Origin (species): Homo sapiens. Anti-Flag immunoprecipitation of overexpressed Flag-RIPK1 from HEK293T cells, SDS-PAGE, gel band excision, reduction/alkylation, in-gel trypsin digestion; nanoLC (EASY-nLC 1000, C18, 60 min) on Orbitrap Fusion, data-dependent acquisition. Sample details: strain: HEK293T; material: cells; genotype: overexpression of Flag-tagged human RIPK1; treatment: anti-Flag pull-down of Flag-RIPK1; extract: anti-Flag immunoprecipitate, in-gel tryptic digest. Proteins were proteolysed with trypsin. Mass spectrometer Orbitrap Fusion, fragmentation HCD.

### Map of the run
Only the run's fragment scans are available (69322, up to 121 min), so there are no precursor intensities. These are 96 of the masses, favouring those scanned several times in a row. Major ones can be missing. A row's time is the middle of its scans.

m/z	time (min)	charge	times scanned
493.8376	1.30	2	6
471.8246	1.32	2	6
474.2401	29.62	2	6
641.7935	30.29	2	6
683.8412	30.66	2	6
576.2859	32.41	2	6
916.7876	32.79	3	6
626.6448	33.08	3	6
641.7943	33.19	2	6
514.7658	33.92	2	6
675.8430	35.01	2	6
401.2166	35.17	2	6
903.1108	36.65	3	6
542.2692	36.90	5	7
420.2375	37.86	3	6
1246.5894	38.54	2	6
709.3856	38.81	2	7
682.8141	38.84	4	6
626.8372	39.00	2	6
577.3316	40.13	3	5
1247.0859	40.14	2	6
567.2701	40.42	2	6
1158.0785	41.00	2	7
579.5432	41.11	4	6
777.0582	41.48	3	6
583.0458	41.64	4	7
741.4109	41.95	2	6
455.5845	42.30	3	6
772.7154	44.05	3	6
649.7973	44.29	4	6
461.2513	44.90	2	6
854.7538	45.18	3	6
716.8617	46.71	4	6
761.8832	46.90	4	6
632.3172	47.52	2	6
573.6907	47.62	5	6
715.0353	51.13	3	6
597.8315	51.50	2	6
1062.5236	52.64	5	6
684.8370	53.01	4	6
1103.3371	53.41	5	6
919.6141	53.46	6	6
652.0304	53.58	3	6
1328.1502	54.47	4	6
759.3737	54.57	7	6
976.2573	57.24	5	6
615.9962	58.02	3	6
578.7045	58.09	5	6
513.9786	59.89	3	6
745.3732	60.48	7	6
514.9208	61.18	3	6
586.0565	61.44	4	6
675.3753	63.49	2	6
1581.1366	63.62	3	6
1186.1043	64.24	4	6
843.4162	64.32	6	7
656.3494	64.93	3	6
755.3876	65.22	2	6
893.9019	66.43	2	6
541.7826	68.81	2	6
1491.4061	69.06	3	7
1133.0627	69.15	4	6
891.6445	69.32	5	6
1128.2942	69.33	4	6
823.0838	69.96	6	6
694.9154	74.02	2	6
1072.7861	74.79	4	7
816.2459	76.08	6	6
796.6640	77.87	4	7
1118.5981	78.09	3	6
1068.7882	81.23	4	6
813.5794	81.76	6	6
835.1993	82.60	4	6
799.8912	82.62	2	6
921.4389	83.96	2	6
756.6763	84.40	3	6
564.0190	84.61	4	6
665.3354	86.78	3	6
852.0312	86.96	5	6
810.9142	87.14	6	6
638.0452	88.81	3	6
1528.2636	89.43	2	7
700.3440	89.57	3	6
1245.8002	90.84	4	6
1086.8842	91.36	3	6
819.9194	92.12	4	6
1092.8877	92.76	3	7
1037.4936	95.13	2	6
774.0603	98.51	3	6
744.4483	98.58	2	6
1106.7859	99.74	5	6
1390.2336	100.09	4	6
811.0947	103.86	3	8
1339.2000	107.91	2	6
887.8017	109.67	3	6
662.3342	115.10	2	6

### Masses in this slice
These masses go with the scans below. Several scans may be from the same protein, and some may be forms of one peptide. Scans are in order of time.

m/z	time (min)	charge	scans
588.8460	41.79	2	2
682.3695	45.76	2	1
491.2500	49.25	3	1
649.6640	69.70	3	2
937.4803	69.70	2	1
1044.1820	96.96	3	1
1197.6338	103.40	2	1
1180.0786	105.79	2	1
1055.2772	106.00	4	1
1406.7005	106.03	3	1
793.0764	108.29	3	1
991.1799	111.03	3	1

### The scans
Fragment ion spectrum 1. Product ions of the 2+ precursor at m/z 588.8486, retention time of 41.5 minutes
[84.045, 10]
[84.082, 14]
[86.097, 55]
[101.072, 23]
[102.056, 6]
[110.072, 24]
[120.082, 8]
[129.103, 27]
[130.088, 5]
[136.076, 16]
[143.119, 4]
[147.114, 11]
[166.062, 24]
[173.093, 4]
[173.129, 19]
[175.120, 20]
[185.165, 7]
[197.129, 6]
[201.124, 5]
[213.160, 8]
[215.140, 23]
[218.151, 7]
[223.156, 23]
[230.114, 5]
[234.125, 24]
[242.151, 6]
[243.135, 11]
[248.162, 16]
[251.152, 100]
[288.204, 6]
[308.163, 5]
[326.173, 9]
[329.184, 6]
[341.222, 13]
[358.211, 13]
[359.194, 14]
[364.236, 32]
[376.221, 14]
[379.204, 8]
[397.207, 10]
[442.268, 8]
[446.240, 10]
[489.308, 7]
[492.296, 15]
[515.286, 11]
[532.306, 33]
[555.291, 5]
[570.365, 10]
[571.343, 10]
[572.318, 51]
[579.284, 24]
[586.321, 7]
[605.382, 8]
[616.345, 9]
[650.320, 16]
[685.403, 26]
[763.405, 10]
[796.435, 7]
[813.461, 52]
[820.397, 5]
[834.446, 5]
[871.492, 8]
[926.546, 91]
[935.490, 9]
Call: LHLQLPTAQR
Est. probability: 0.99
Protein: TNF receptor-associated factor 6 (TRAF6, Q9Y4K3)
Ion assignments: 175.120 (y1); 572.318 (y5); 685.403 (y6); 813.461 (y7); 926.546 (y8); 532.306 (y9^2); 251.152 (b2); 364.236 (b3); 492.296 (b4); 605.382 (b5); 555.291 (y5-NH3); 796.435 (y7-NH3); 223.156 (a2); 173.093 (int(TA)); 242.151 (int(LQ)); 84.045 (imm. Q-NH3); 86.097 (imm. L/I); 101.072 (imm. Q); 110.072 (imm. H)
Likely co-fragmented peptide: EITALAPSTM[+15.9949]K/2 at m/z 589.32, with 147.114 (y1); 243.135 (b2); 579.284 (y5); 650.320 (y6); 763.405 (y7); 834.446 (y8); 935.490 (y9)

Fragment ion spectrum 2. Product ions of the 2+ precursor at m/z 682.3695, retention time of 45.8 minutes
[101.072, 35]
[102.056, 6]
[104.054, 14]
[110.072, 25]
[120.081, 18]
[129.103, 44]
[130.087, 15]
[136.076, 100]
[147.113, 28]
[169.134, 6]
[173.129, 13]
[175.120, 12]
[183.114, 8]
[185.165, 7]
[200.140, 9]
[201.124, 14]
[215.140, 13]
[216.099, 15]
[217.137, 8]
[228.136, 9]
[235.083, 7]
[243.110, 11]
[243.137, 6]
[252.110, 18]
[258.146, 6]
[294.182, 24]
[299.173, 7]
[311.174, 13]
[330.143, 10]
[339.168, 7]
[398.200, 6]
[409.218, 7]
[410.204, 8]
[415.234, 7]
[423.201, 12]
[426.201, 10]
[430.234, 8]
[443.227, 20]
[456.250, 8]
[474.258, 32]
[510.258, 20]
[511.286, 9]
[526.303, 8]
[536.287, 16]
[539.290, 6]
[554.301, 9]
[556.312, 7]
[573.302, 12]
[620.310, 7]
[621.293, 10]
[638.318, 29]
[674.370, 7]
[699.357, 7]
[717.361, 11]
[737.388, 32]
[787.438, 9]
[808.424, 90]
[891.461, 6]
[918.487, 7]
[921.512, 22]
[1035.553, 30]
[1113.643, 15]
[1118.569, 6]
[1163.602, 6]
Call: LSQNIAVQTDFK
Est. probability: 0.99
Protein: RING finger protein 214 (RNF214, Q8ND24)
Ion assignments: 147.113 (y1); 294.182 (y2); 510.258 (y4); 638.318 (y5); 737.388 (y6); 808.424 (y7); 921.512 (y8); 1035.553 (y9); 1163.602 (y10); 201.124 (b2); 443.227 (b4); 556.312 (b5); 129.103 (y1-H2O); 130.087 (y1-NH3); 620.310 (y5-H2O); 621.293 (y5-NH3); 573.302 (y10-H2O^2); 183.114 (b2-H2O); 311.174 (b3-H2O); 426.201 (b4-NH3); 539.290 (b5-NH3); 173.129 (a2); 415.234 (a4); 200.140 (int(NI-CO)); 216.099 (int(SQ)); 228.136 (int(NI)); 243.110 (int(QN)); 299.173 (int(NIA)); 330.143 (int(SQN)); 101.072 (imm. Q); 120.081 (imm. F)

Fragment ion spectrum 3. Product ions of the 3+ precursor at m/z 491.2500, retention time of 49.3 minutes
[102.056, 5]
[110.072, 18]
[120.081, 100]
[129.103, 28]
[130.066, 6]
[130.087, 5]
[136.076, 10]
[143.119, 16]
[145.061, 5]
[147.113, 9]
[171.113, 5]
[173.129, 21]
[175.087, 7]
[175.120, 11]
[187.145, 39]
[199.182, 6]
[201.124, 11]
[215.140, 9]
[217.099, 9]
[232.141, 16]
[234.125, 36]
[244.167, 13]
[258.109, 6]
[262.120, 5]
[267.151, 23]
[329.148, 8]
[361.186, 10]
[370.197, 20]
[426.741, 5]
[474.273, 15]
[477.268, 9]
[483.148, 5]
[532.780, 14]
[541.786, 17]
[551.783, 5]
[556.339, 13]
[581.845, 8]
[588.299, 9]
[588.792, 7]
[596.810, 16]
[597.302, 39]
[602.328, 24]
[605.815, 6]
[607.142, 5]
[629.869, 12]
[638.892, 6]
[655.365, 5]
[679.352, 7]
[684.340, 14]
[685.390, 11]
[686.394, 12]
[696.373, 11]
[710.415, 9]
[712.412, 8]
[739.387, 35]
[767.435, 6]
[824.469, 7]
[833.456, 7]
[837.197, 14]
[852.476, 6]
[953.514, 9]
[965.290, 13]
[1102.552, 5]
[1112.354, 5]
Call: NFQETIHQLEGR
Est. probability: 0.99
Protein: TNF receptor-associated factor 6 (TRAF6, Q9Y4K3)
Ion assignments: 175.120 (y1); 232.141 (y2); 361.186 (y3); 474.273 (y4); 602.328 (y5); 739.387 (y6); 370.197 (y6^2); 852.476 (y7); 426.741 (y7^2); 953.514 (y8); 477.268 (y8^2); 541.786 (y9^2); 605.815 (y10^2); 679.352 (y11^2); 262.120 (b2); 532.780 (y9-H2O^2); 596.810 (y10-H2O^2); 597.302 (y10-NH3^2); 234.125 (a2); 187.145 (int(TI-CO)); 215.140 (int(TI)); 258.109 (int(QE)); 102.056 (imm. E); 110.072 (imm. H); 120.081 (imm. F)

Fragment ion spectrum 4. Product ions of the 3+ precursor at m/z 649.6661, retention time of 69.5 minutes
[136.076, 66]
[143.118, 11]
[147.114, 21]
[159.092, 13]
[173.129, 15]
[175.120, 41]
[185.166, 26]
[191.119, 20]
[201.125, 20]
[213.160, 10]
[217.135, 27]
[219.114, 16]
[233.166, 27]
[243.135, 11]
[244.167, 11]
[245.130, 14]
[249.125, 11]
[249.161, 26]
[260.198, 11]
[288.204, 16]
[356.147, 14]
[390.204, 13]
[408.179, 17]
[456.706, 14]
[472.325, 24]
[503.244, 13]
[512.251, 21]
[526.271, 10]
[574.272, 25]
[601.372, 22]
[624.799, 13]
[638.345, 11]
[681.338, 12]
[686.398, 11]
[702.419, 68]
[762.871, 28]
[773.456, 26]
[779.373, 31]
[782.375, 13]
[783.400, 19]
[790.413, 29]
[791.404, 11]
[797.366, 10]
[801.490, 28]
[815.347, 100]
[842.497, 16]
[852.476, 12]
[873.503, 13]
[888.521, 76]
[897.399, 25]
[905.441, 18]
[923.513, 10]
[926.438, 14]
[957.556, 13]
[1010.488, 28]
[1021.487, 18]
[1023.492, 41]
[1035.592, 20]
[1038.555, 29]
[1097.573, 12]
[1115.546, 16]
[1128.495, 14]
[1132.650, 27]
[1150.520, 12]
Call: unassigned

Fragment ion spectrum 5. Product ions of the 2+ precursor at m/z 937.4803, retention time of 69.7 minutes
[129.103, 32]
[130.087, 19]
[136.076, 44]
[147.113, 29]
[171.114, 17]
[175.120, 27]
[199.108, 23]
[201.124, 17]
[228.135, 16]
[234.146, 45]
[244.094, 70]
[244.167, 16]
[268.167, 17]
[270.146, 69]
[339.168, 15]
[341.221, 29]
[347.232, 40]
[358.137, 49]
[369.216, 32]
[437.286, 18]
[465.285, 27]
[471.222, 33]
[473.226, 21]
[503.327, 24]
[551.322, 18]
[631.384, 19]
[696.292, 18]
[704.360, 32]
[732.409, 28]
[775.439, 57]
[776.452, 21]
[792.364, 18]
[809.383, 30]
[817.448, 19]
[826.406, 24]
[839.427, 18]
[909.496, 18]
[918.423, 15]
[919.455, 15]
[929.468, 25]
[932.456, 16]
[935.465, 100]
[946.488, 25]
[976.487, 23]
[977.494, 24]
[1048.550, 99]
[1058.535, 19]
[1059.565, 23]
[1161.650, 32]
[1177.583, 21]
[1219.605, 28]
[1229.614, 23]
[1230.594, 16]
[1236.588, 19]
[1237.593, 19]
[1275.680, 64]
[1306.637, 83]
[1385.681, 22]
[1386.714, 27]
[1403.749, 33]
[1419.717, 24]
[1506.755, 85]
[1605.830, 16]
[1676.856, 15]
Call: NENLQNLLC[+57.0215]GSGAGVISK
Est. probability: 0.99
Protein: Mitochondrial thiamine pyrophosphate carrier (SLC25A19, Q9HC21)
Ion assignments: 147.113 (y1); 234.146 (y2); 347.232 (y3); 503.327 (y5); 631.384 (y7); 775.439 (y9); 935.465 (y10); 1048.550 (y11); 1161.650 (y12); 1275.680 (y13); 1403.749 (y14); 244.094 (b2); 358.137 (b3); 471.222 (b4); 826.406 (b7); 129.103 (y1-H2O); 130.087 (y1-NH3); 1386.714 (y14-NH3); 696.292 (b6-NH3); 809.383 (b7-NH3); 201.124 (int(IS)); 228.135 (int(NL)); 341.221 (int(NLL))

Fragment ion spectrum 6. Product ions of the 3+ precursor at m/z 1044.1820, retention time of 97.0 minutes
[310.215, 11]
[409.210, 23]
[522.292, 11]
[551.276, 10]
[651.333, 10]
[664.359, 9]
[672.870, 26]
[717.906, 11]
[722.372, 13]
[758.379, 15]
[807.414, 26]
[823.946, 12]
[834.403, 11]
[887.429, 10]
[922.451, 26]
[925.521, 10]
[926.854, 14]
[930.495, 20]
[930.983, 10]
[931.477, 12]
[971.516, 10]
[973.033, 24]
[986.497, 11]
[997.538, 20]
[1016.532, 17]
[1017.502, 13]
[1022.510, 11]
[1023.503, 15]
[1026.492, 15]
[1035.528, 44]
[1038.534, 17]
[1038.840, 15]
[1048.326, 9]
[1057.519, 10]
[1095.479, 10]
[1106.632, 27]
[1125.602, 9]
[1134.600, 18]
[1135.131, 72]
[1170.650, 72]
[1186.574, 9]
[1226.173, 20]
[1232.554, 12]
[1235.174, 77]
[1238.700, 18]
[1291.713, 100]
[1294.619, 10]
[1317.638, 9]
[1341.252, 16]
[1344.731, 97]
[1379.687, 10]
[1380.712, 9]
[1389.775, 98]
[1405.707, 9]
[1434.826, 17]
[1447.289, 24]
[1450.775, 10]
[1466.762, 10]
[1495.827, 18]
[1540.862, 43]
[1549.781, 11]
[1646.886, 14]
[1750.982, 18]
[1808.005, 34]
Call: EAATAVEQEKEILLEMIHSIQN[+0.9840]SQDM[+15.9949]R
Est. probability: 0.20
Other contenders: EAATAVEQEKEILLEMIHSIQ[+0.9840]NSQDM[+15.9949]R (prob. 0.05); other (prob. 0.75)
Protein: BAG family molecular chaperone regulator 2 (BAG2, O95816), if the peptide is right
Ion assignments, taking the likeliest candidate: 1095.479 (y9); 1232.554 (y10); 1294.619 (y21^2); 1379.687 (y23^2); 1057.519 (b10); 1186.574 (b11)

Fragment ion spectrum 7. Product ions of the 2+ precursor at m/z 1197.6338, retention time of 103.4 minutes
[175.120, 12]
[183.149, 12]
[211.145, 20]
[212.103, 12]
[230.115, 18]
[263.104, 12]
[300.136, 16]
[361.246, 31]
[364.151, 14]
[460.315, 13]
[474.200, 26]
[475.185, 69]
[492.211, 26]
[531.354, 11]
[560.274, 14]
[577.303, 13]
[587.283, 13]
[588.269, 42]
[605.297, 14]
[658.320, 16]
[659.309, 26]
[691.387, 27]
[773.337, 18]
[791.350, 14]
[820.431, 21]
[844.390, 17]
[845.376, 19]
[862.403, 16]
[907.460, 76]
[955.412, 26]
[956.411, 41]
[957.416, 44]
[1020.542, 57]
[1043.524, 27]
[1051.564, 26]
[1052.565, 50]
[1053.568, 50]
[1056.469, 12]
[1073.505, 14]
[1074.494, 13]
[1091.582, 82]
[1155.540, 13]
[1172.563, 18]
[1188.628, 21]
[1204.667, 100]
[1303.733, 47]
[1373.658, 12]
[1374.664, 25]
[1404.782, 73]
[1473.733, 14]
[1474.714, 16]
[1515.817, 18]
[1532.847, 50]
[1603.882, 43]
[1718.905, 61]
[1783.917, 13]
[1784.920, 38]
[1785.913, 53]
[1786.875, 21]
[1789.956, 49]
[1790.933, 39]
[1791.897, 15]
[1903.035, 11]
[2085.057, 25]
Call: QTFDLADAQTVLALSEC[+57.0215]AVTLK
Est. probability: 0.90
Protein: Exportin-T (XPOT, O43592)
Ion assignments: 361.246 (y3); 460.315 (y4); 531.354 (y5); 691.387 (y6); 820.431 (y7); 907.460 (y8); 1020.542 (y9); 1091.582 (y10); 1204.667 (y11); 1303.733 (y12); 1404.782 (y13); 1532.847 (y14); 1603.882 (y15); 1718.905 (y16); 1789.956 (y17); 1903.035 (y18); 230.115 (b2); 492.211 (b4); 605.297 (b5); 862.403 (b8); 1515.817 (y14-NH3); 212.103 (b2-H2O); 474.200 (b4-H2O); 475.185 (b4-NH3); 587.283 (b5-H2O); 588.269 (b5-NH3); 658.320 (b6-H2O); 659.309 (b6-NH3); 844.390 (b8-H2O); 845.376 (b8-NH3); 1073.505 (b10-H2O); 1172.563 (b11-H2O); 577.303 (a5); 1188.628 (parent-H2O^2); 263.104 (int(FD)); 364.151 (int(TFD))

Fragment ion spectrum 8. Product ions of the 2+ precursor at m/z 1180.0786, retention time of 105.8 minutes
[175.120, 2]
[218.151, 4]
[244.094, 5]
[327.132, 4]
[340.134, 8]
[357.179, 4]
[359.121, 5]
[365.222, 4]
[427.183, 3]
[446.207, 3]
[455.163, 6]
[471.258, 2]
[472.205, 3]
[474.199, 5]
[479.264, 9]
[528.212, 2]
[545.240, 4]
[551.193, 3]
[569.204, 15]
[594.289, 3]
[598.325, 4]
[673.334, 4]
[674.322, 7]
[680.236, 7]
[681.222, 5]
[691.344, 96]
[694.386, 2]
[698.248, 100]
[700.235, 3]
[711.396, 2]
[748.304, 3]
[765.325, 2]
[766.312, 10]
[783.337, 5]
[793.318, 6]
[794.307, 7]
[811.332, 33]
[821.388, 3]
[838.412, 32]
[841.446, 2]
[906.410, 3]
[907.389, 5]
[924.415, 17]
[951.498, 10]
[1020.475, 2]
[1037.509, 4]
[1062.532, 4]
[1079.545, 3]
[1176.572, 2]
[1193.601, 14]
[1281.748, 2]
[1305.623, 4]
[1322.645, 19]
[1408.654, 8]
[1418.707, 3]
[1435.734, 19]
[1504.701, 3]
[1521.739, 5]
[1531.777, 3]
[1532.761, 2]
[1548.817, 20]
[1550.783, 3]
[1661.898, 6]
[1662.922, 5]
Call: C[+39.9949]PVDNEILLENQLFPDNFAK
Est. probability: 0.70
Other contenders: other (prob. 0.30)
Protein: TNF receptor-associated factor 6 (TRAF6, Q9Y4K3), if the peptide is right
Ion assignments: 218.151 (y2); 365.222 (y3); 479.264 (y4); 594.289 (y5); 691.344 (y6); 838.412 (y7); 951.498 (y8); 1079.545 (y9); 1193.601 (y10); 1322.645 (y11); 1435.734 (y12); 1548.817 (y13); 1661.898 (y14); 340.134 (b3); 455.163 (b4); 569.204 (b5); 698.248 (b6); 811.332 (b7); 924.415 (b8); 1037.509 (b9); 1408.654 (b12); 1521.739 (b13); 673.334 (y6-H2O); 674.322 (y6-NH3); 821.388 (y7-NH3); 1062.532 (y9-NH3); 1176.572 (y10-NH3); 1305.623 (y11-NH3); 1418.707 (y12-NH3); 1531.777 (y13-NH3); 551.193 (b5-H2O); 680.236 (b6-H2O); 681.222 (b6-NH3); 793.318 (b7-H2O); 794.307 (b7-NH3); 906.410 (b8-H2O); 907.389 (b8-NH3); 1020.475 (b9-NH3); 1504.701 (b13-NH3); 783.337 (a7); 244.094 (int(NE)); 327.132 (int(PDN)); 357.179 (int(NEI)); 359.121 (int(DNE)); 472.205 (int(DNEI)); 474.199 (int(FPDN)); 545.240 (int(PDNFA))

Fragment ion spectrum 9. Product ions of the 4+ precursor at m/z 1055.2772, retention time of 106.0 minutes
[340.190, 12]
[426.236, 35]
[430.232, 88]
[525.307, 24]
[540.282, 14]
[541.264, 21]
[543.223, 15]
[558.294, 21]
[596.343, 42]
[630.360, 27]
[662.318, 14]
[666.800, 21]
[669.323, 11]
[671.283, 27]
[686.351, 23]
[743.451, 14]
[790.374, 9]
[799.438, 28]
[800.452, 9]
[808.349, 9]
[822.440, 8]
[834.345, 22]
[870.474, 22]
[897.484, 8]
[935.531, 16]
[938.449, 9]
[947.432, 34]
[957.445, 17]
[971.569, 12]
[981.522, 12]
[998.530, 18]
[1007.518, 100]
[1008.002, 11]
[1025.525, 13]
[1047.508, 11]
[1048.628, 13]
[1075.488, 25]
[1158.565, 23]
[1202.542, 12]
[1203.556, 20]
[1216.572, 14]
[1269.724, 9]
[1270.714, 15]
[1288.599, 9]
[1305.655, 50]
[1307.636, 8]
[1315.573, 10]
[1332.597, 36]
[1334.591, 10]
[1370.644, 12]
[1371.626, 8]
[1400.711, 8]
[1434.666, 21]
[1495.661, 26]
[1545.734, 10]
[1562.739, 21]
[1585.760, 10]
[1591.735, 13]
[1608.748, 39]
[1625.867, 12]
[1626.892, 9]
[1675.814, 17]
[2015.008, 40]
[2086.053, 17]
Call: GPEC[+57.0215]VQYLQQEYLPSLQVAPEIIQEFC[+57.0215]QALQQPDAK
Est. probability: 0.99
Protein: Exportin-T (XPOT, O43592)
Ion assignments: 430.232 (y4); 558.294 (y5); 686.351 (y6); 799.438 (y7); 870.474 (y8); 998.530 (y9); 1158.565 (y10); 1434.666 (y12); 1562.739 (y13); 1675.814 (y14); 2015.008 (y17); 1008.002 (y17^2); 2086.053 (y18); 1305.655 (y23^2); 543.223 (b5); 671.283 (b6); 834.345 (b7); 947.432 (b8); 1075.488 (b9); 1203.556 (b10); 1332.597 (b11); 1495.661 (b12); 1608.748 (b13); 540.282 (y5-H2O); 541.264 (y5-NH3); 669.323 (y6-NH3); 981.522 (y9-NH3); 1288.599 (y11-NH3); 1545.734 (y13-NH3); 1315.573 (b11-NH3); 1591.735 (b13-NH3); 340.190 (int(PEI)); 426.236 (int(PSLQ)); 525.307 (int(PSLQV)); 596.343 (int(PSLQVA))

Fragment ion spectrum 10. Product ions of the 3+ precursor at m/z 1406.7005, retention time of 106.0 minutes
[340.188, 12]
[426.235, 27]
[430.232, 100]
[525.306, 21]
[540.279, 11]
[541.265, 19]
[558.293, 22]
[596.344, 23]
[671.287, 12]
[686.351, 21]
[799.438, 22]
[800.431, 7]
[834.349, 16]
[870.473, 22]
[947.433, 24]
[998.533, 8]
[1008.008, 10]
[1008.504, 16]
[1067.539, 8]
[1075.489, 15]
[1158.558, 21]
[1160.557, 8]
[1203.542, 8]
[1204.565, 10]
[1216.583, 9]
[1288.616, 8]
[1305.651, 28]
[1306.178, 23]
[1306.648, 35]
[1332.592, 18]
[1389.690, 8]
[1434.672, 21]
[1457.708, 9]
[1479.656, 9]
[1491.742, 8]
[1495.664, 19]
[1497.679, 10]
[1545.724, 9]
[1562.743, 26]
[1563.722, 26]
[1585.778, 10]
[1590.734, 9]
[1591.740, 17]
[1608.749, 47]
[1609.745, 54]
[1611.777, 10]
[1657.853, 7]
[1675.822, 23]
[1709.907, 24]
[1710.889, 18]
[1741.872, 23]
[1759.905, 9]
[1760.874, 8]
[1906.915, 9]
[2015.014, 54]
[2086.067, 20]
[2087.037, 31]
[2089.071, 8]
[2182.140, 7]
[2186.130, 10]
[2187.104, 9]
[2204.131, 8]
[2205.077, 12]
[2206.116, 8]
Same neutral mass as scan 9, at another charge and at about the same time. The peaks in common include scan 9's y9, y10, y12, y13, y14, y17, y17^2 and y18.
Call: GPEC[+57.0215]VQYLQQEYLPSLQVAPEIIQEFC[+57.0215]QALQQPDAK
Est. probability: 0.99
Protein: Exportin-T (XPOT, O43592)
Ion assignments: 430.232 (y4); 558.293 (y5); 686.351 (y6); 799.438 (y7); 870.473 (y8); 998.533 (y9); 1158.558 (y10); 1305.651 (y11); 1434.672 (y12); 1562.743 (y13); 1675.822 (y14); 2015.014 (y17); 1008.008 (y17^2); 2086.067 (y18); 671.287 (b6); 834.349 (b7); 947.433 (b8); 1075.489 (b9); 1203.542 (b10); 1332.592 (b11); 1495.664 (b12); 1608.749 (b13); 540.279 (y5-H2O); 541.265 (y5-NH3); 1288.616 (y11-NH3); 1545.724 (y13-NH3); 1590.734 (b13-H2O); 1591.740 (b13-NH3); 340.188 (int(PEI)); 426.235 (int(PSLQ)); 525.306 (int(PSLQV)); 596.344 (int(PSLQVA)); 1008.504 (y17^2 M+1); 1306.648 (y11 M+1); 1609.745 (b13 M+1)

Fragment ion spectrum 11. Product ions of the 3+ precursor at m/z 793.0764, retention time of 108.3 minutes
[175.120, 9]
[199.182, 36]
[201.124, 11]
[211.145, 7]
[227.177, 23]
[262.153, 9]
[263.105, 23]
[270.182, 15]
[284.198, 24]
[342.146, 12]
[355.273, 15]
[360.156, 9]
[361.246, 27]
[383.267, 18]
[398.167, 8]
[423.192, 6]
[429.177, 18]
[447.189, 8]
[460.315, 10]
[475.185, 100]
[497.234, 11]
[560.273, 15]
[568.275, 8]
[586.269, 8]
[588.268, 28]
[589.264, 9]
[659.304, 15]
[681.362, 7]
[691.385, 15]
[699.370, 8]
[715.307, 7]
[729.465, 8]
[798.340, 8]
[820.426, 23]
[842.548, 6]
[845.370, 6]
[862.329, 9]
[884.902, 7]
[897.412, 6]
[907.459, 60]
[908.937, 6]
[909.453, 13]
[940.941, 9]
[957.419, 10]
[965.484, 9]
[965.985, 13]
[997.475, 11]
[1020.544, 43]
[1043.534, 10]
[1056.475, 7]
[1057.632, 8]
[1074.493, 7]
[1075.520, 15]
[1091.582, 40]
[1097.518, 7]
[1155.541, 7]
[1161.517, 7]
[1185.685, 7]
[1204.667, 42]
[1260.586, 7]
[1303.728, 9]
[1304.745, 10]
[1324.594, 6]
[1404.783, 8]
Against scan 7, this peptide measures about 17.05 Da lighter. Shared peaks include that scan's y6, y7, y8, y9, y10, y11, y12 and y13. Moved by the same mass: that scan's b8 to 845.370.
Call: [-17.0265]-QTFDLADAQTVLALSEC[+57.0215]AVTLK
Est. probability: 0.99
Protein: Exportin-T (XPOT, O43592)
Ion assignments: 361.246 (y3); 460.315 (y4); 691.385 (y6); 820.426 (y7); 907.459 (y8); 1020.544 (y9); 1091.582 (y10); 1204.667 (y11); 1303.728 (y12); 1404.783 (y13); 360.156 (b3); 475.185 (b4); 588.268 (b5); 659.304 (b6); 845.370 (b8); 342.146 (b3-H2O); 1056.475 (b10-H2O); 1155.541 (b11-H2O); 447.189 (a4); 560.273 (a5); 201.124 (int(TV)); 263.105 (int(FD))
Likely co-fragmented peptide: LLGVIIEEGKYSLVM[+15.9949]EYM[+15.9949]EK/3 at m/z 792.75, with 227.177 (b2); 284.198 (b3); 383.267 (b4); 423.192 (y3); 862.329 (y6); 1074.493 (y8); 1161.517 (y9)

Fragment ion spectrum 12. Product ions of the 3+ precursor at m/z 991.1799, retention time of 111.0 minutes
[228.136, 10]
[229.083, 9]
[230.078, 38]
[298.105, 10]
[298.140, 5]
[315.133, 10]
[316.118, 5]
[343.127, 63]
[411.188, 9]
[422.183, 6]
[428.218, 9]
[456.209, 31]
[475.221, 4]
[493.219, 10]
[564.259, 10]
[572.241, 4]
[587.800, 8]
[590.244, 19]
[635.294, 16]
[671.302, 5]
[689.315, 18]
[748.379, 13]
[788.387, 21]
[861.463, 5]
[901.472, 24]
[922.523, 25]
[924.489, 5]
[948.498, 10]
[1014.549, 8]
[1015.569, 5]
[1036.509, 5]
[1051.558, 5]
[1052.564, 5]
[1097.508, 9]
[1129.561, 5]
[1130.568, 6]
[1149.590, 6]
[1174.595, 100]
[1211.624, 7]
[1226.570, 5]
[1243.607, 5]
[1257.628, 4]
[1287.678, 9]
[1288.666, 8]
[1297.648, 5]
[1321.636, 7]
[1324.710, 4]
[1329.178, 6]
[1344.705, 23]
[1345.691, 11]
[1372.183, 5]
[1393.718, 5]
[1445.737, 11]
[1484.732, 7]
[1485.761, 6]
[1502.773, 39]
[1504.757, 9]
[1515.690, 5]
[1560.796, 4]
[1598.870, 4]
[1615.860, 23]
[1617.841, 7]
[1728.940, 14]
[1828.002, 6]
Call: [+42.0106]-ADNLPTEFDVVIIGTGLPESILAAAC[+57.0215]SR
Est. probability: 0.99
Protein: Rab proteins geranylgeranyltransferase component A 2 (CHML, P26374)
Ion assignments: 422.183 (y3); 493.219 (y4); 564.259 (y5); 635.294 (y6); 748.379 (y7); 861.463 (y8); 948.498 (y9); 1174.595 (y11); 587.800 (y11^2); 1287.678 (y12); 1344.705 (y13); 1445.737 (y14); 1502.773 (y15); 1615.860 (y16); 1728.940 (y17); 1828.002 (y18); 229.083 (b2); 343.127 (b3); 456.209 (b4); 1485.761 (y15-NH3); 1226.570 (b11-NH3); 315.133 (a3); 428.218 (a4); 228.136 (int(NL)); 230.078 (int(DN)); 475.221 (int(PTEF)); 590.244 (int(PTEFD)); 689.315 (int(PTEFDV))

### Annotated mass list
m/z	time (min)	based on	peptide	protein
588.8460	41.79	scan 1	LHLQLPTAQR	TRAF6
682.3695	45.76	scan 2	LSQNIAVQTDFK	RNF214
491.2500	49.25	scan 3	NFQETIHQLEGR	TRAF6
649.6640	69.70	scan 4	unlabelled	-
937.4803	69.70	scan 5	NENLQNLLC[+57.0215]GSGAGVISK	SLC25A19
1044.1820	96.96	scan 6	EAATAVEQEKEILLEMIHSIQN[+0.9840]SQDM[+15.9949]R (only a guess)	BAG2, if the peptide is right
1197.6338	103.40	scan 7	QTFDLADAQTVLALSEC[+57.0215]AVTLK	XPOT
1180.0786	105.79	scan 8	C[+39.9949]PVDNEILLENQLFPDNFAK (uncertain)	TRAF6, if the peptide is right
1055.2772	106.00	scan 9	GPEC[+57.0215]VQYLQQEYLPSLQVAPEIIQEFC[+57.0215]QALQQPDAK	XPOT
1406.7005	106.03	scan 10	GPEC[+57.0215]VQYLQQEYLPSLQVAPEIIQEFC[+57.0215]QALQQPDAK	XPOT
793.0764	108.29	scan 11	[-17.0265]-QTFDLADAQTVLALSEC[+57.0215]AVTLK	XPOT
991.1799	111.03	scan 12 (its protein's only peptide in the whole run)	[+42.0106]-ADNLPTEFDVVIIGTGLPESILAAAC[+57.0215]SR	CHML (rests on one peptide)

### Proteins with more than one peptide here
- Scans 1 and 3: 2 peptides of TNF receptor-associated factor 6 (TRAF6, Q9Y4K3). These scans cover residues 294-305 and 393-402 of its 522 residues. Scan 8 may belong here too.
- Scans 7, 9, 10 and 11: 2 peptides of Exportin-T (XPOT, O43592). These scans cover residues 884-905 and 912-947 of its 962 residues.